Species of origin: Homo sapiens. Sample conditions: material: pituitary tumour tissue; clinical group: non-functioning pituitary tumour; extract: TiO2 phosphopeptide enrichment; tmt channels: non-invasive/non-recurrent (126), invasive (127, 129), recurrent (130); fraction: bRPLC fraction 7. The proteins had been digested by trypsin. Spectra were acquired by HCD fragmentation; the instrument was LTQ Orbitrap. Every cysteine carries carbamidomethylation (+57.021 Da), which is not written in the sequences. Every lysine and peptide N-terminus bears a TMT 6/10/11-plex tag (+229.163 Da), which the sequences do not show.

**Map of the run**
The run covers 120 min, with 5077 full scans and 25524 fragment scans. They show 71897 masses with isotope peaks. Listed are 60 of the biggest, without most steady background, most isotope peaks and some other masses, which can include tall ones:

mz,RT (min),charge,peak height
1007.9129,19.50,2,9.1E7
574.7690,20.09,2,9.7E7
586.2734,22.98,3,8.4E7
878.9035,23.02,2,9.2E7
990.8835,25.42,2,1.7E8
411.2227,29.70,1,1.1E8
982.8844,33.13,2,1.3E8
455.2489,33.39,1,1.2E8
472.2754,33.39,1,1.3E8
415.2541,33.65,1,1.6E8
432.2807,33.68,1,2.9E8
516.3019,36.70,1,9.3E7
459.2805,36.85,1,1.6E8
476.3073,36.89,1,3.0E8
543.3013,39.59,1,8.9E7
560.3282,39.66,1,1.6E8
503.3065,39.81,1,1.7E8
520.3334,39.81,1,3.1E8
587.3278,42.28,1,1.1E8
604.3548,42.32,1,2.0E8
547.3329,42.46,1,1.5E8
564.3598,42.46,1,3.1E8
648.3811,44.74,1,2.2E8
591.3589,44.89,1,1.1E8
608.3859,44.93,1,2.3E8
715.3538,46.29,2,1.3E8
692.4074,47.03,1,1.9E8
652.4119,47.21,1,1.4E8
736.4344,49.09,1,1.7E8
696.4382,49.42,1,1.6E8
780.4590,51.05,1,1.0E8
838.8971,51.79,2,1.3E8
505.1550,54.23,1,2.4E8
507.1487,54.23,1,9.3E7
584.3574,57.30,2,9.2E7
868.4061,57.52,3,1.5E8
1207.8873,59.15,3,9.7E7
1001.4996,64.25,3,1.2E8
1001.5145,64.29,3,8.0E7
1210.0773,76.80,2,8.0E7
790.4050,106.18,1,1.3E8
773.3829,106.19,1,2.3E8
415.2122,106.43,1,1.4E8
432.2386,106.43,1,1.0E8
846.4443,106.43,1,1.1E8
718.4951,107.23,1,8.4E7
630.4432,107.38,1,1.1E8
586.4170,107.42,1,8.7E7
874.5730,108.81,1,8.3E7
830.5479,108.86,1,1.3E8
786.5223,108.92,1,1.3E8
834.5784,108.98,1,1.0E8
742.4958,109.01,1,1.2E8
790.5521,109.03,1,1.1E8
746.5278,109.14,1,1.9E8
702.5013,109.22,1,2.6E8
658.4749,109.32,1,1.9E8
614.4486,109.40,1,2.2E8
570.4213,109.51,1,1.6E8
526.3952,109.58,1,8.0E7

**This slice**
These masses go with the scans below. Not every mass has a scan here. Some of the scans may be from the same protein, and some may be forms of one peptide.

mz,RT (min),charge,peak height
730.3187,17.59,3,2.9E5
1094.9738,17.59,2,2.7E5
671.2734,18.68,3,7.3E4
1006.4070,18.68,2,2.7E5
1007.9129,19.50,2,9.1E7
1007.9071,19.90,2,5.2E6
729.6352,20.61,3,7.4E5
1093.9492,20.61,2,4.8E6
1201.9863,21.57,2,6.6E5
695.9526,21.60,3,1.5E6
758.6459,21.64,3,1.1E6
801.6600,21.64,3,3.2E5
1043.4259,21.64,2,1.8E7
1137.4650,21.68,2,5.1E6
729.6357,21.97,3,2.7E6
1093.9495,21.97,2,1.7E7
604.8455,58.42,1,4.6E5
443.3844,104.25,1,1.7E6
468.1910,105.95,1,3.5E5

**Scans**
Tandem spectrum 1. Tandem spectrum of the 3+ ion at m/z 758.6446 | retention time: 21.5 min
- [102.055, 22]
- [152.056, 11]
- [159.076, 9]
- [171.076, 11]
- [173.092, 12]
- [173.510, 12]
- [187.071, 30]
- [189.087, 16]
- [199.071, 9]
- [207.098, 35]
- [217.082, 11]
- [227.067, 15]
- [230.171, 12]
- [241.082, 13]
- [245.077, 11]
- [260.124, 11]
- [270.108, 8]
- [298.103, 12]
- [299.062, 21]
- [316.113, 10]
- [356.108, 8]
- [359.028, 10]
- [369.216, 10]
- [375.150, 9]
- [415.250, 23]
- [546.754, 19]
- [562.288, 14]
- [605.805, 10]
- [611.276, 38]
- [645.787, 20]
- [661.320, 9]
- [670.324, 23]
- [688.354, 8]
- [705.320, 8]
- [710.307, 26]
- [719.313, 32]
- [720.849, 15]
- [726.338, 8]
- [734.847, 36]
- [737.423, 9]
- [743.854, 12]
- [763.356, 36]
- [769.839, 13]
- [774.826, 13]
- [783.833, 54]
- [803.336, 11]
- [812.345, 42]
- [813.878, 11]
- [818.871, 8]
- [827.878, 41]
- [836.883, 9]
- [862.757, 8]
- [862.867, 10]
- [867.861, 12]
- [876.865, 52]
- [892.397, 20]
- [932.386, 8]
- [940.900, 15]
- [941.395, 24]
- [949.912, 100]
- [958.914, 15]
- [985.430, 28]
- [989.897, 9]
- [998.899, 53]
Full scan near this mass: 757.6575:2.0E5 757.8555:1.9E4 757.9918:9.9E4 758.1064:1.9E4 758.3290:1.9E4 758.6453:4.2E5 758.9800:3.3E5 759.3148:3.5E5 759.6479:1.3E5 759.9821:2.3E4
Hits:
* GQPRS(ph)QEESEEGEEDATS (confidence 0.99)
Protein: Secretogranin-1 (CHGB, P05060)
What each peak is: {"imm E": 102.055, "int. EG-CO": 159.076, "int. AT": 173.092, "int. EG": 187.071, "y2-H2O": 189.087, "int. ES-H2O": 199.071, "y2": 207.098, "int. ES": 217.082, "int. ED-H2O": 227.067, "whole tag": 230.171, "int. ED": 245.077, "y3-H2O": 260.124, "int. EEG-H2O": 298.103, "int. EEG": 316.113, "b5-H3PO4²⁺": 369.216, "y4-H2O": 375.150, "b2": 415.250, "b7²⁺": 546.754, "b8-H3PO4²⁺": 562.288, "b9-H3PO4²⁺": 605.805, "b8²⁺": 611.276, "b9-H2O²⁺": 645.787, "b10-H3PO4²⁺": 670.324, "b10-H2O²⁺": 710.307, "b10²⁺": 719.313, "b11-H3PO4²⁺": 734.847, "b5-H3PO4": 737.423, "b12-H3PO4²⁺": 763.356, "b11-H2O²⁺": 774.826, "b11²⁺": 783.833, "b12-H2O²⁺": 803.336, "b12²⁺": 812.345, "b13-H3PO4²⁺": 827.878, "b13-H2O²⁺": 867.861, "b13²⁺": 876.865, "b14-H3PO4²⁺": 892.397, "b14-H2O²⁺": 932.386, "b14²⁺": 941.395, "b15-H3PO4²⁺": 949.912, "b16-H3PO4²⁺": 985.430, "b15-H2O²⁺": 989.897, "b15²⁺": 998.899}

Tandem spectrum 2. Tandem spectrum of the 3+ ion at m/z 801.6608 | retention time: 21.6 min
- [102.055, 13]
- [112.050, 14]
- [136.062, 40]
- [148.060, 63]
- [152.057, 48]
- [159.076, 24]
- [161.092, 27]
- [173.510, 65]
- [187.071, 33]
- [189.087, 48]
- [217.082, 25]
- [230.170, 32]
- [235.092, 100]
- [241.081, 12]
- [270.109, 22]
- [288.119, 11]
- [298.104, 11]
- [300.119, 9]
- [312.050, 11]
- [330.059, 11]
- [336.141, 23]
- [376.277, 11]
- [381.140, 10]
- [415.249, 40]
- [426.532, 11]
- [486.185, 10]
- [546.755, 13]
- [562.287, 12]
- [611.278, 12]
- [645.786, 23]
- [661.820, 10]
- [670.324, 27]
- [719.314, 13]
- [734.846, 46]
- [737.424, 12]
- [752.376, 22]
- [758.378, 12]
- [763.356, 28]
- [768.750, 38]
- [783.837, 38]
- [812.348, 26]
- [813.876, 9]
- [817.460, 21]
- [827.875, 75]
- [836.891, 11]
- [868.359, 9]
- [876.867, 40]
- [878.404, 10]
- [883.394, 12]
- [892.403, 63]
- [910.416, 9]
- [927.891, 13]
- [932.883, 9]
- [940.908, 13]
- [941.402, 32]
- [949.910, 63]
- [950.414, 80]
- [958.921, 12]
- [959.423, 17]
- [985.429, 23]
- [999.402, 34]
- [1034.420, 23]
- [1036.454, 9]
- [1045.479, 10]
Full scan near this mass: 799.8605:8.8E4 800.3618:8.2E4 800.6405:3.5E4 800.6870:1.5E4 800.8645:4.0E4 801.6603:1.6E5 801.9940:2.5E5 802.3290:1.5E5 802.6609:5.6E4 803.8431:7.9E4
Relative to scan 1, this peptide measures about 129.05 Da heavier. The two peak together, so the shorter may have broken off the longer in the ion source. The peaks in common include that scan's b2, b7²⁺, b8²⁺, b10²⁺, b11²⁺, b12²⁺ and b13²⁺. Moved by the same mass: that scan's y2 to 336.141 (y3 here).
Hits:
* GQPRS(ph)QEESEEGEEDATSE (confidence 0.99)
Protein: Secretogranin-1 (CHGB, P05060)
What each peak is: {"imm E": 102.055, "y1": 148.060, "int. EG-CO": 159.076, "int. TS-CO": 161.092, "int. EG": 187.071, "int. TS": 189.087, "y2-H2O": 217.082, "whole tag": 230.170, "y2": 235.092, "int. DAT-H2O": 270.109, "int. DAT": 288.119, "y3": 336.141, "b2": 415.249, "b7²⁺": 546.755, "b8-H3PO4²⁺": 562.287, "b8²⁺": 611.278, "b9-H2O²⁺": 645.786, "b10-H3PO4²⁺": 670.324, "b10²⁺": 719.314, "b11-H3PO4²⁺": 734.846, "b5-H3PO4": 737.424, "b12-H3PO4²⁺": 763.356, "b11²⁺": 783.837, "b12²⁺": 812.348, "b13-H3PO4²⁺": 827.875, "b13-NH3²⁺": 868.359, "b13²⁺": 876.867, "b14-H3PO4²⁺": 892.403, "b14-NH3²⁺": 932.883, "b15-H3PO4²⁺": 949.910, "b15-H3PO4²⁺ M+1": 950.414, "b16-H3PO4²⁺": 985.429, "b16²⁺": 1034.420}

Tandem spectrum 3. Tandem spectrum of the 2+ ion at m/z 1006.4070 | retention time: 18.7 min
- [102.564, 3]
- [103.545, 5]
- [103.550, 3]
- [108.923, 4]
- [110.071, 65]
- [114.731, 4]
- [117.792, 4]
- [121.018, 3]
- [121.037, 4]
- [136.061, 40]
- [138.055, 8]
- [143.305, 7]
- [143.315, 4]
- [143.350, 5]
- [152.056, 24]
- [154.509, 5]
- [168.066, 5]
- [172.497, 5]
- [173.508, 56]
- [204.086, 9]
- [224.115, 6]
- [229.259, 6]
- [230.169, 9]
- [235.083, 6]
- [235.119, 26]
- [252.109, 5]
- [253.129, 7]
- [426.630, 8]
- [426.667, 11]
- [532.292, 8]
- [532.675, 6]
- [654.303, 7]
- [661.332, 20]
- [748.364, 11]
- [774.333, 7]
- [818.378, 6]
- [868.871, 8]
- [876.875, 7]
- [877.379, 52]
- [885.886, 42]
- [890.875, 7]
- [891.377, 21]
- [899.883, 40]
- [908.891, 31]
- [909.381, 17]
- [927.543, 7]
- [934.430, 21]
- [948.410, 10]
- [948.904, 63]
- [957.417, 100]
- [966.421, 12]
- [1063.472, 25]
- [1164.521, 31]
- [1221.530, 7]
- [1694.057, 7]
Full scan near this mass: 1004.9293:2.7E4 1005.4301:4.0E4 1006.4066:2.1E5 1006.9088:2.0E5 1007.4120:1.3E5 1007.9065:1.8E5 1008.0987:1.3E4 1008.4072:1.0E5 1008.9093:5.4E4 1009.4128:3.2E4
Hits:
* SSQESGEETGS(ph)QENHP (confidence 0.98)
Protein: Secretogranin-1 (CHGB, P05060)
What each peak is: {"imm H": 110.071, "whole tag": 230.169, "y2-H2O": 235.119, "y2": 253.129, "b3": 532.292, "b4": 661.332, "b5": 748.364, "b15-H3PO4²⁺": 899.883, "b7": 934.430, "p-H3PO4²⁺": 957.417, "b8": 1063.472, "b9": 1164.521}

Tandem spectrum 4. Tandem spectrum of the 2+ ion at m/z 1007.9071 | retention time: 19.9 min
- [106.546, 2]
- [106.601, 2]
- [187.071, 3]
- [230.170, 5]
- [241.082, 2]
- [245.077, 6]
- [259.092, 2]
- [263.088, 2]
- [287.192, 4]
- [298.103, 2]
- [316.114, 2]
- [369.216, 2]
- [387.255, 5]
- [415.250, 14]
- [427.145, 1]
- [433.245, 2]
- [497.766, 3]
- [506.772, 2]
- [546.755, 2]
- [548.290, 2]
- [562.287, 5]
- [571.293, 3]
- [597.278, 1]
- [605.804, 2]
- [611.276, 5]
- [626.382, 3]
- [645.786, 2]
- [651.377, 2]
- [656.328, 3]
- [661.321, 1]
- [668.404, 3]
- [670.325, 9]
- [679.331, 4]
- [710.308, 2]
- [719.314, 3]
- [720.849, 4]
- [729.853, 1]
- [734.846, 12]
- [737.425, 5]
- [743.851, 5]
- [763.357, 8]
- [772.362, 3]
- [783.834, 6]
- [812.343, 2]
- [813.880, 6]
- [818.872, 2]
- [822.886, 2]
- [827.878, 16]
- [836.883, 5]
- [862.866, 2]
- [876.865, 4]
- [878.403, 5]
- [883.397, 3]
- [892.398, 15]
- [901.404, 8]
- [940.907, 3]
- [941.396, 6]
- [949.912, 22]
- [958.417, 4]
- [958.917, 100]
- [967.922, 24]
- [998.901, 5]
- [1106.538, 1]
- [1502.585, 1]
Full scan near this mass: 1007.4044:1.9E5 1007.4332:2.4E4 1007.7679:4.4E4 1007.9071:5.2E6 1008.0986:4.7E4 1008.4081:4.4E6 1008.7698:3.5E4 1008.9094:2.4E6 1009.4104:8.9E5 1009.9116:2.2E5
Relative to scan 1, this peptide measures about 259.11 Da lighter. The peaks in common include scan 1's b2, b7²⁺, b8²⁺, b10²⁺, b11²⁺, b12²⁺, b13²⁺ and b14²⁺.
Hits:
* GQPRS(ph)QEESEEGEED (confidence 0.99)
Protein: Secretogranin-1 (CHGB, P05060)
What each peak is: {"int. EG": 187.071, "whole tag": 230.170, "int. EE-H2O": 241.082, "y2-H2O": 245.077, "int. EE": 259.092, "y2": 263.088, "b1": 287.192, "int. EEG-H2O": 298.103, "int. EEG": 316.114, "a2": 387.255, "b2": 415.250, "b7-H3PO4²⁺": 497.766, "b7²⁺": 546.755, "b8-H3PO4²⁺": 562.287, "b9-H3PO4²⁺": 605.804, "b8²⁺": 611.276, "b9-H2O²⁺": 645.786, "b4-NH3": 651.377, "b4": 668.404, "b10-H3PO4²⁺": 670.325, "b10-H2O²⁺": 710.308, "b10²⁺": 719.314, "b11-H3PO4²⁺": 734.846, "b5-H3PO4": 737.425, "b12-H3PO4²⁺": 763.357, "b11²⁺": 783.834, "b12²⁺": 812.343, "b13-H3PO4²⁺": 827.878, "b13²⁺": 876.865, "b14-H3PO4²⁺": 892.398, "b14²⁺": 941.396, "p-H3PO4²⁺": 958.917, "p-H2O²⁺": 998.901, "y13-H3PO4": 1502.585}

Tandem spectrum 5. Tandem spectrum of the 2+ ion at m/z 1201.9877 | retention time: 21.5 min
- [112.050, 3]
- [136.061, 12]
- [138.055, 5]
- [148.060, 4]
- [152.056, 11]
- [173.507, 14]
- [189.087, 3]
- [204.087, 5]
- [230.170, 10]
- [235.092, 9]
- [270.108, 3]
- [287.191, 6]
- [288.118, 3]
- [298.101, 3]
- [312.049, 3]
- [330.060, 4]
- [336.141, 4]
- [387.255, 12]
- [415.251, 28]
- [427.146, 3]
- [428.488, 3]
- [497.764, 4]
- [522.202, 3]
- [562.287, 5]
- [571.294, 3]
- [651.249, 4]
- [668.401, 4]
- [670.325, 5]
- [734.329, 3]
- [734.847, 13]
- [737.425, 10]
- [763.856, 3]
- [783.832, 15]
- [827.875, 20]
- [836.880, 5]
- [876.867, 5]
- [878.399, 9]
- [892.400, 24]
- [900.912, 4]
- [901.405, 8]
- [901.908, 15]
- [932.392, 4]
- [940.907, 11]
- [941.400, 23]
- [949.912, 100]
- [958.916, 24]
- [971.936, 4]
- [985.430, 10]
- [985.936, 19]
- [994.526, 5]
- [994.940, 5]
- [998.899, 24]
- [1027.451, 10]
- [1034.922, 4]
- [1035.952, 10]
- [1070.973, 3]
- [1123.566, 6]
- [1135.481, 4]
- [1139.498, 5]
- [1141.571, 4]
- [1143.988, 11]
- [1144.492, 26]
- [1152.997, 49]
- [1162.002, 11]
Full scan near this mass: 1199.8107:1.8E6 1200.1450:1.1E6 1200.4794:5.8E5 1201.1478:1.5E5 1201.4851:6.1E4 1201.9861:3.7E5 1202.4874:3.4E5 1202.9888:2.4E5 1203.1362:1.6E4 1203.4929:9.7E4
Same neutral mass as scan 2, in a different charge state and at about the same time. Recurring here: scan 2's b2, b11²⁺, b13²⁺, y1, y2 and y3.
Hits:
* GQPRS(ph)QEESEEGEEDATSE (confidence 0.98)
Protein: Secretogranin-1 (CHGB, P05060)
What each peak is: {"y1": 148.060, "int. TS": 189.087, "whole tag": 230.170, "y2": 235.092, "int. DAT-H2O": 270.108, "b1": 287.191, "int. DAT": 288.118, "y3": 336.141, "a2": 387.255, "b2": 415.251, "y5": 522.202, "y6": 651.249, "b4": 668.401, "b10-H3PO4²⁺": 670.325, "b11-H3PO4²⁺": 734.847, "b5-H3PO4": 737.425, "b11²⁺": 783.832, "b13-H3PO4²⁺": 827.875, "b13²⁺": 876.867, "b14-H3PO4²⁺": 892.400, "b14-H2O²⁺": 932.392, "b14²⁺": 941.400, "b15-H3PO4²⁺": 949.912, "b16-H3PO4²⁺": 985.430, "b16-H3PO4²⁺ M+1": 985.936, "b7-H3PO4": 994.526, "b15²⁺": 998.899, "b17-H3PO4²⁺": 1035.952, "b8-H3PO4": 1123.566, "p-H3PO4²⁺": 1152.997}

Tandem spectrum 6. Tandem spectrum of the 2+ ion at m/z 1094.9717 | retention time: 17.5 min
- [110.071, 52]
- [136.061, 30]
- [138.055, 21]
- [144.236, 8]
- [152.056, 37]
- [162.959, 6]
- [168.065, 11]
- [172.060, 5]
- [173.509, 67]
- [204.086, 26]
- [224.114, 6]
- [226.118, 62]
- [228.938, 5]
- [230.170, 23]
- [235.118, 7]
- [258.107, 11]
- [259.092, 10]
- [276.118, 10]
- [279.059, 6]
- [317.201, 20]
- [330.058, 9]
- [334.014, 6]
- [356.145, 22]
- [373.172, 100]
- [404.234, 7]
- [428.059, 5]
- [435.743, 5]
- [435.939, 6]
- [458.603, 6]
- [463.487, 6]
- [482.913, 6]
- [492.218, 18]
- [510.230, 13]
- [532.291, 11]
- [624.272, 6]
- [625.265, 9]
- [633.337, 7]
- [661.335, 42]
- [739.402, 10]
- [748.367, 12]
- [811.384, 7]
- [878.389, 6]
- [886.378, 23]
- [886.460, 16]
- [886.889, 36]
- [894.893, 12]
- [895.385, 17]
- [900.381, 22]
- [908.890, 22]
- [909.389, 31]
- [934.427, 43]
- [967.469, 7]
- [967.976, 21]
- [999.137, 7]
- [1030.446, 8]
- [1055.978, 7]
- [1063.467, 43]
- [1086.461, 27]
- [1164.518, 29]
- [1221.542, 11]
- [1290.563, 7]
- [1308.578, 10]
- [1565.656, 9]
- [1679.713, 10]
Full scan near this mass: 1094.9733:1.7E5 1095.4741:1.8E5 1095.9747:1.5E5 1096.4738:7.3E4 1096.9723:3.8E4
Relative to scan 3, this peptide measures about 177.13 Da heavier. Recurring here: scan 3's b3, b4, b5, b7, b8 and b9.
Hits:
* SSQESGEETGSQENHPQE (confidence 0.99)
Protein: Secretogranin-1 (CHGB, P05060)
What each peak is: {"imm H": 110.071, "int. PQ": 226.118, "whole tag": 230.170, "int. HP": 235.118, "y2-H2O": 258.107, "y2-NH3": 259.092, "y2": 276.118, "b1": 317.201, "y3-NH3": 356.145, "y3": 373.172, "b2": 404.234, "y4-H2O": 492.218, "y4": 510.230, "b3": 532.291, "y5": 624.272, "a4": 633.337, "b4": 661.335, "b5": 748.367, "b15-NH3²⁺": 900.381, "b15²⁺": 908.890, "b15²⁺ M+1": 909.389, "b7": 934.427, "b8": 1063.467, "p-NH3²⁺": 1086.461, "b9": 1164.518, "b10": 1221.542, "b11-H2O": 1290.563, "b11": 1308.578, "b13": 1565.656, "b14": 1679.713}

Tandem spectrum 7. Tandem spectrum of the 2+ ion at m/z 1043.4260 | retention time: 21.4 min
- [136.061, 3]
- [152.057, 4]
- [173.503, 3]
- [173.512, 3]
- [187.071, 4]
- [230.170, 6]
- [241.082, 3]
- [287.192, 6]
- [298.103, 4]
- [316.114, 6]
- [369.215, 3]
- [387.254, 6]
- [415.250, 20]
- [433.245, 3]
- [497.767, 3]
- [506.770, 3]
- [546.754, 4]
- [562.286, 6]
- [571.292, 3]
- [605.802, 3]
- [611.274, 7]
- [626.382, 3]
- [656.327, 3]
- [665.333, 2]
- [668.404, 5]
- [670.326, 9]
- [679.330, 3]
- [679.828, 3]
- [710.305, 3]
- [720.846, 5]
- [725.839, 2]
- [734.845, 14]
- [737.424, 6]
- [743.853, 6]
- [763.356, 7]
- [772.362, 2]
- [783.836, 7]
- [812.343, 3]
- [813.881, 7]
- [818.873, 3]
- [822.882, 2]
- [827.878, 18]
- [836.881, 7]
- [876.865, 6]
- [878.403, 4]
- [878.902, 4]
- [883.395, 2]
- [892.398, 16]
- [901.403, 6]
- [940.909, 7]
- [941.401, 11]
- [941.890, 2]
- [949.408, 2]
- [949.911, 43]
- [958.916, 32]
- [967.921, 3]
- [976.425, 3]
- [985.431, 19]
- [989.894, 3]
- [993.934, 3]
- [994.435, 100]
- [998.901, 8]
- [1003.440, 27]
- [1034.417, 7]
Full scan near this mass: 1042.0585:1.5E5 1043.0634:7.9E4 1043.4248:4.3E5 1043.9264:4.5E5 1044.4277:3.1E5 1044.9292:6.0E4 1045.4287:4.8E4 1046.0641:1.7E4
Against scan 4, the neutral mass is about 71.04 Da heavier. Shared peaks include that scan's b1, b2, b4, b8²⁺, b11²⁺, b12²⁺ and b13²⁺.
Hits:
* GQPRS(ph)QEESEEGEEDA (confidence 0.99)
Protein: Secretogranin-1 (CHGB, P05060)
What each peak is: {"y2-H2O": 187.071, "whole tag": 230.170, "b1": 287.192, "y3-H2O": 316.114, "a2": 387.254, "b2": 415.250, "b8-H3PO4²⁺": 562.286, "b9-H3PO4²⁺": 605.802, "b8²⁺": 611.274, "b4": 668.404, "b10-H3PO4²⁺": 670.326, "b10-H2O²⁺": 710.305, "b11-H3PO4²⁺": 734.845, "b5-H3PO4": 737.424, "b12-H3PO4²⁺": 763.356, "b11²⁺": 783.836, "b12²⁺": 812.343, "b13-H3PO4²⁺": 827.878, "b13²⁺": 876.865, "b14-H3PO4²⁺": 892.398, "b15-H3PO4²⁺": 949.911, "b15-H2O²⁺": 989.894, "p-H3PO4²⁺": 994.435, "b15²⁺": 998.901, "p-H2O²⁺": 1034.417}

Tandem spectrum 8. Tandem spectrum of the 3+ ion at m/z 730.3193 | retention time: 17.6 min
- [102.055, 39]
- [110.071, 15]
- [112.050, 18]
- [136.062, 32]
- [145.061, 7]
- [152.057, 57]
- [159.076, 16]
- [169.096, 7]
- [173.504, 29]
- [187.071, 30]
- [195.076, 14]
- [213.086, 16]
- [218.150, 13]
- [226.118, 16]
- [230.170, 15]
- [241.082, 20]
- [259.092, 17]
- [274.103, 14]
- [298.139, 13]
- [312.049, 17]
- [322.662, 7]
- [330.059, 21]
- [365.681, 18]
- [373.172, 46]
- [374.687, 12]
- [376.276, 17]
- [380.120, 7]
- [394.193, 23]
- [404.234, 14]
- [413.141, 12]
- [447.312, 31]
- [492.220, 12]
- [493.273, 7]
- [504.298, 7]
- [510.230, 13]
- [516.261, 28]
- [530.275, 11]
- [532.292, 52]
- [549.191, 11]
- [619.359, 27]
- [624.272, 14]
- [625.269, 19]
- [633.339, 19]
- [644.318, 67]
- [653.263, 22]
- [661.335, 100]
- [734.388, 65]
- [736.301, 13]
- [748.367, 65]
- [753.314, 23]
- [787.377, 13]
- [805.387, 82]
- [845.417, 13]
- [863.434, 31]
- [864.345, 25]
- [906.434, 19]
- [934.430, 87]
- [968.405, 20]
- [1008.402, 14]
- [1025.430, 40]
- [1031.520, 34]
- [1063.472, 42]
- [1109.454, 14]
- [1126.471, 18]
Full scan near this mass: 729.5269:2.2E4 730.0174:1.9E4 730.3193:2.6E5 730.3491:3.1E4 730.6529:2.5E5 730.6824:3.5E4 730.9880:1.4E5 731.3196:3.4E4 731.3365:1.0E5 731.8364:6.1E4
Same neutral mass as scan 6, at another charge and at about the same time. Recurring here: that scan's b3, b4, b5, b7, b8, y3, y4 and y5.
Hits:
* SSQESGEETGSQENHPQE (confidence 0.99)
Protein: Secretogranin-1 (CHGB, P05060)
What each peak is: {"imm E": 102.055, "imm H": 110.071, "int. SG": 145.061, "int. TG": 159.076, "int. GE": 187.071, "int. PQ": 226.118, "whole tag": 230.170, "y2-NH3": 259.092, "int. ESG": 274.103, "y3": 373.172, "b2": 404.234, "y4-H2O": 492.220, "a3": 504.298, "y4": 510.230, "b3": 532.292, "y5": 624.272, "a4": 633.339, "b4": 661.335, "b5": 748.367, "y6": 753.314, "b6-H2O": 787.377, "b6": 805.387, "y7-NH3": 864.345, "a7": 906.434, "b7": 934.430, "y8": 968.405, "y9-NH3": 1008.402, "y9": 1025.430, "b8": 1063.472, "y10-NH3": 1109.454, "y10": 1126.471}

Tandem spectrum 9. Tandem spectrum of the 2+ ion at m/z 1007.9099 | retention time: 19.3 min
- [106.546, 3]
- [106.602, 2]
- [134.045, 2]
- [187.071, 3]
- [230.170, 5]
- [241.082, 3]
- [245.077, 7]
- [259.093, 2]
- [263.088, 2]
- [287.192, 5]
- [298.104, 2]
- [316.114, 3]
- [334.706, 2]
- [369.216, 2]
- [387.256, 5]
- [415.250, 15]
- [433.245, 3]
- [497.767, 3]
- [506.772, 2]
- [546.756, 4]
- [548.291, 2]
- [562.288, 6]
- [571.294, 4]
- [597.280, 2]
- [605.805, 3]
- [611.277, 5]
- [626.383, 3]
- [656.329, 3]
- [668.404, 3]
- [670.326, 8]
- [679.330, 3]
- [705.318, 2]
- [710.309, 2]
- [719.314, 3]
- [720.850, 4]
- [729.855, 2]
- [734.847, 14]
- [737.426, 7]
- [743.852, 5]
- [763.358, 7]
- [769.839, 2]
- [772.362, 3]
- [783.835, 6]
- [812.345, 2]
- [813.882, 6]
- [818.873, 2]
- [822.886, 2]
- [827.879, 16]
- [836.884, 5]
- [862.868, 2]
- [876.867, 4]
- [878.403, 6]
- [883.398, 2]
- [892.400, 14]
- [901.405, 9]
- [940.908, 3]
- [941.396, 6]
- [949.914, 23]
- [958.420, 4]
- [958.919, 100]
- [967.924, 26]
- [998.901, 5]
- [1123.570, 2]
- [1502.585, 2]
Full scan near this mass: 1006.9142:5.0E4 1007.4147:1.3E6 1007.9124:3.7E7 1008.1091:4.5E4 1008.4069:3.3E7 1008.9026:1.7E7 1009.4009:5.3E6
Same precursor as scan 4. The peaks in common include scan 4's b7²⁺, b8²⁺, b10²⁺, b11²⁺, b12²⁺, b13²⁺, b14²⁺ and y2.
Hits:
* GQPRS(ph)QEESEEGEED (confidence 0.99)
Protein: Secretogranin-1 (CHGB, P05060)
What each peak is: {"y1": 134.045, "int. EG": 187.071, "whole tag": 230.170, "int. EE-H2O": 241.082, "y2-H2O": 245.077, "int. EE": 259.093, "y2": 263.088, "b1": 287.192, "int. EEG-H2O": 298.104, "int. EEG": 316.114, "a2": 387.256, "b2": 415.250, "b7-H3PO4²⁺": 497.767, "b7²⁺": 546.756, "b8-H3PO4²⁺": 562.288, "b9-H3PO4²⁺": 605.805, "b8²⁺": 611.277, "b4": 668.404, "b10-H3PO4²⁺": 670.326, "b10-H2O²⁺": 710.309, "b10²⁺": 719.314, "b11-H3PO4²⁺": 734.847, "b5-H3PO4": 737.426, "b12-H3PO4²⁺": 763.358, "b11²⁺": 783.835, "b12²⁺": 812.345, "b13-H3PO4²⁺": 827.879, "b13²⁺": 876.867, "b14-H3PO4²⁺": 892.400, "b14²⁺": 941.396, "p-H3PO4²⁺": 958.919, "p-H2O²⁺": 998.901, "b8-H3PO4": 1123.570, "y13-H3PO4": 1502.585}

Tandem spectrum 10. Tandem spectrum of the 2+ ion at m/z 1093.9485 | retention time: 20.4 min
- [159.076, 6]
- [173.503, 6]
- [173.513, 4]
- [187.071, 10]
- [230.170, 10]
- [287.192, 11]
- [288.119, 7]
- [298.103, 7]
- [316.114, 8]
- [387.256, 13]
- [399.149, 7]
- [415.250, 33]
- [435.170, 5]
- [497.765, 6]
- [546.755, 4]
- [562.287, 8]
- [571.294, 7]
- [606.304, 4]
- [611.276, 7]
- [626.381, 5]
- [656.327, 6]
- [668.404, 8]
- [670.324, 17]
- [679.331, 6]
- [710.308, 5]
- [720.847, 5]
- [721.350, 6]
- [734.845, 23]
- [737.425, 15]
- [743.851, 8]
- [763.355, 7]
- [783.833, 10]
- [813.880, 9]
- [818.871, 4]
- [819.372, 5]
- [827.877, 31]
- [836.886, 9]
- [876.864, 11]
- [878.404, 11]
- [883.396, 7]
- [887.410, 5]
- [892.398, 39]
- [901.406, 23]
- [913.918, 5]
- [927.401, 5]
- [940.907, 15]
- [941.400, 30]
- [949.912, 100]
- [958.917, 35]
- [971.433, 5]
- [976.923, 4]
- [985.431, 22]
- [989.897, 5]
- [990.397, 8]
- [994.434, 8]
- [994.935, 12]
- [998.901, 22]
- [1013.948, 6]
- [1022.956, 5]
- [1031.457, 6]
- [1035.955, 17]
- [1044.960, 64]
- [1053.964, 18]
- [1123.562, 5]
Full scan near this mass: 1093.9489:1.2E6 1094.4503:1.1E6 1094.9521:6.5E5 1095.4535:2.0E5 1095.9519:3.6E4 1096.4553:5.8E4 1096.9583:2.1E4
Compared with scan 1, this peptide measures about 87.03 Da lighter. The peaks in common include scan 1's b2, b8²⁺, b11²⁺, b13²⁺ and b15²⁺.
Hits:
* GQPRS(ph)QEESEEGEEDAT (confidence 0.99)
Protein: Secretogranin-1 (CHGB, P05060)
What each peak is: {"int. EG-CO": 159.076, "int. EG": 187.071, "whole tag": 230.170, "b1": 287.192, "y3-H2O": 288.119, "int. EEG-H2O": 298.103, "int. EEG": 316.114, "a2": 387.256, "b2": 415.250, "y4": 435.170, "b8-H3PO4²⁺": 562.287, "b8²⁺": 611.276, "b4": 668.404, "b10-H3PO4²⁺": 670.324, "b10-H2O²⁺": 710.308, "b11-H3PO4²⁺": 734.845, "b5-H3PO4": 737.425, "b12-H3PO4²⁺": 763.355, "b11²⁺": 783.833, "b13-H3PO4²⁺": 827.877, "b13²⁺": 876.864, "b14-H3PO4²⁺": 892.398, "b15-H3PO4²⁺": 949.912, "b16-H3PO4²⁺": 985.431, "b15-H2O²⁺": 989.897, "b15-NH3²⁺": 990.397, "b15²⁺": 998.901, "p-H3PO4²⁺": 1044.960, "b8-H3PO4": 1123.562}

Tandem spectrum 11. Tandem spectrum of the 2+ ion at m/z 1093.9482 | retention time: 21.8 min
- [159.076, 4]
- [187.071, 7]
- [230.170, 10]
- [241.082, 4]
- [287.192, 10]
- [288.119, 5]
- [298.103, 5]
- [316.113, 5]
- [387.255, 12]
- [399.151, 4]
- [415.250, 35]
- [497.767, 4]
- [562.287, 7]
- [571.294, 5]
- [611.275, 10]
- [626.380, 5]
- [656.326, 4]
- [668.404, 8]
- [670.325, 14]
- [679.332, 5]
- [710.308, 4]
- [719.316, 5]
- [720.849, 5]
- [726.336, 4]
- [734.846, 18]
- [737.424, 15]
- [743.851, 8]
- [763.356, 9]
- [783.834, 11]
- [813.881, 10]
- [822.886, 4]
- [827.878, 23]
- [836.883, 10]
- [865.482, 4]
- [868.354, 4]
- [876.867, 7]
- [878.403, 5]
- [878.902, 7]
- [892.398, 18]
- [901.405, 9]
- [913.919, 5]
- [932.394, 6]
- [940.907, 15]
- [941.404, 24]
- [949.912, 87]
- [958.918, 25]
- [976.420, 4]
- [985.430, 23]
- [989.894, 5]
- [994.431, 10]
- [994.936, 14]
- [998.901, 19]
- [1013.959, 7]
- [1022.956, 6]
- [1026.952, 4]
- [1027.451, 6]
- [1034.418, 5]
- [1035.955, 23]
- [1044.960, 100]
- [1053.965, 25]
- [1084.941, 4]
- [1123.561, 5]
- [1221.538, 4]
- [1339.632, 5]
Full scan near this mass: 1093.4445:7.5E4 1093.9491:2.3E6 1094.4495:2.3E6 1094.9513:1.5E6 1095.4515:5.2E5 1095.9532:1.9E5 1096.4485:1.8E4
The same precursor as scan 10. Recurring here: scan 10's b1, b2, b4, b8²⁺, b11²⁺, b13²⁺ and b15²⁺.
Hits:
* GQPRS(ph)QEESEEGEEDAT (confidence 0.99)
Protein: Secretogranin-1 (CHGB, P05060)
What each peak is: {"int. EG-CO": 159.076, "int. EG": 187.071, "whole tag": 230.170, "b1": 287.192, "y3-H2O": 288.119, "int. EEG-H2O": 298.103, "int. EEG": 316.113, "a2": 387.255, "b2": 415.250, "b8-H3PO4²⁺": 562.287, "b8²⁺": 611.275, "b4": 668.404, "b10-H3PO4²⁺": 670.325, "b10-H2O²⁺": 710.308, "b10²⁺": 719.316, "b11-H3PO4²⁺": 734.846, "b5-H3PO4": 737.424, "b12-H3PO4²⁺": 763.356, "b11²⁺": 783.834, "b13-H3PO4²⁺": 827.878, "b6-H3PO4": 865.482, "b13-NH3²⁺": 868.354, "b13²⁺": 876.867, "b14-H3PO4²⁺": 892.398, "b15-H3PO4²⁺": 949.912, "b16-H3PO4²⁺": 985.430, "b15-H2O²⁺": 989.894, "b15²⁺": 998.901, "b16²⁺": 1034.418, "p-H3PO4²⁺": 1044.960, "p-H2O²⁺": 1084.941, "b8-H3PO4": 1123.561, "b8": 1221.538, "b10-H3PO4": 1339.632}

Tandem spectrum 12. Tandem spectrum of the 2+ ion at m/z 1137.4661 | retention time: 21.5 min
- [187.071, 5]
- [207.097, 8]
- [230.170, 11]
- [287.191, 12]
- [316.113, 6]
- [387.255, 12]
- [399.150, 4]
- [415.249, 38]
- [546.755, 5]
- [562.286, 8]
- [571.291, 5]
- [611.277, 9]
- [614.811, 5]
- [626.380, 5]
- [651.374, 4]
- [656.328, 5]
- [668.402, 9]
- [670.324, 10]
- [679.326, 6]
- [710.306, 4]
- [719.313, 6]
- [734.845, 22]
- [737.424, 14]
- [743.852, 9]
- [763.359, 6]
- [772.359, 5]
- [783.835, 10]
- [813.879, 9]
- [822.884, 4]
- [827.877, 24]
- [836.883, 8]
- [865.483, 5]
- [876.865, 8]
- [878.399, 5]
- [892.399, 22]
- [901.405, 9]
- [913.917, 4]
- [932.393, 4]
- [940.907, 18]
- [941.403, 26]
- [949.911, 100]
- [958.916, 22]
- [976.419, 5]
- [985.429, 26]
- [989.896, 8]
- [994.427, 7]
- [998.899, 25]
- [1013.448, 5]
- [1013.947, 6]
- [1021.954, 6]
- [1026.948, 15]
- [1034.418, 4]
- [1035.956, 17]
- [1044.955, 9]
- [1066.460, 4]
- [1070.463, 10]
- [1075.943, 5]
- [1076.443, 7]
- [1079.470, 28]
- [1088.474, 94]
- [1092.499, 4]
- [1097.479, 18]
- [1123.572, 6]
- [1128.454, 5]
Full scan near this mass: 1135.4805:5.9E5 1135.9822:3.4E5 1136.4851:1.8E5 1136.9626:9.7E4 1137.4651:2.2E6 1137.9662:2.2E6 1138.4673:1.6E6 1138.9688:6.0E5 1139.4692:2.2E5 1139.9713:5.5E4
The same neutral mass as scan 1, in a different charge state and at about the same time. Recurring here: scan 1's b2, b10²⁺, b11²⁺, b13²⁺, b15²⁺ and y2.
Hits:
* GQPRS(ph)QEESEEGEEDATS (confidence 0.99)
Protein: Secretogranin-1 (CHGB, P05060)
What each peak is: {"int. EG": 187.071, "y2": 207.097, "whole tag": 230.170, "b1": 287.191, "int. EEG": 316.113, "a2": 387.255, "b2": 415.249, "b4-NH3": 651.374, "b4": 668.402, "b10-H3PO4²⁺": 670.324, "b10-H2O²⁺": 710.306, "b10²⁺": 719.313, "b11-H3PO4²⁺": 734.845, "b5-H3PO4": 737.424, "b12-H3PO4²⁺": 763.359, "b11²⁺": 783.835, "b13-H3PO4²⁺": 827.877, "b6-H3PO4": 865.483, "b13²⁺": 876.865, "b14-H3PO4²⁺": 892.399, "b15-H3PO4²⁺": 949.911, "b16-H3PO4²⁺": 985.429, "b15-H2O²⁺": 989.896, "b15²⁺": 998.899, "b16²⁺": 1034.418, "b17-H3PO4²⁺": 1035.956, "b17-H2O²⁺": 1075.943, "b17-H2O²⁺ M+1": 1076.443, "p-H3PO4²⁺": 1088.474, "b7": 1092.499, "b8-H3PO4": 1123.572, "p-H2O²⁺": 1128.454}

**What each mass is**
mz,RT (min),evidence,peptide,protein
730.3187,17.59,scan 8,SSQESGEETGSQENHPQE,CHGB
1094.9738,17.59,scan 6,SSQESGEETGSQENHPQE,CHGB
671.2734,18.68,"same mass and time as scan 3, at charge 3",SSQESGEETGS(ph)QENHP,CHGB
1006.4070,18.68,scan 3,SSQESGEETGS(ph)QENHP,CHGB
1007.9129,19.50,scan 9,GQPRS(ph)QEESEEGEED,CHGB
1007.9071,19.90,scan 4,GQPRS(ph)QEESEEGEED,CHGB
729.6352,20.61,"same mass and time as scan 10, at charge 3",GQPRS(ph)QEESEEGEEDAT,CHGB
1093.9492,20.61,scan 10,GQPRS(ph)QEESEEGEEDAT,CHGB
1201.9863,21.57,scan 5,GQPRS(ph)QEESEEGEEDATSE,CHGB
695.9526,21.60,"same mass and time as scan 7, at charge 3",GQPRS(ph)QEESEEGEEDA,CHGB
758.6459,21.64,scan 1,GQPRS(ph)QEESEEGEEDATS,CHGB
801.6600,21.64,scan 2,GQPRS(ph)QEESEEGEEDATSE,CHGB
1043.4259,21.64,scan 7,GQPRS(ph)QEESEEGEEDA,CHGB
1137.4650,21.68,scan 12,GQPRS(ph)QEESEEGEEDATS,CHGB
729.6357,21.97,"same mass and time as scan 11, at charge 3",GQPRS(ph)QEESEEGEEDAT,CHGB
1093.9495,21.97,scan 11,GQPRS(ph)QEESEEGEEDAT,CHGB
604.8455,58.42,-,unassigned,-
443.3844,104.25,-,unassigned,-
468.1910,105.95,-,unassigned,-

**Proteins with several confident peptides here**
- Scans 1, 2, 3, 4, 5, 6, 7, 8, 9, 10, 11 and 12: 7 peptides of Secretogranin-1 (CHGB, P05060). These scans cover residues 235-252 and 255-273 of its 677 residues.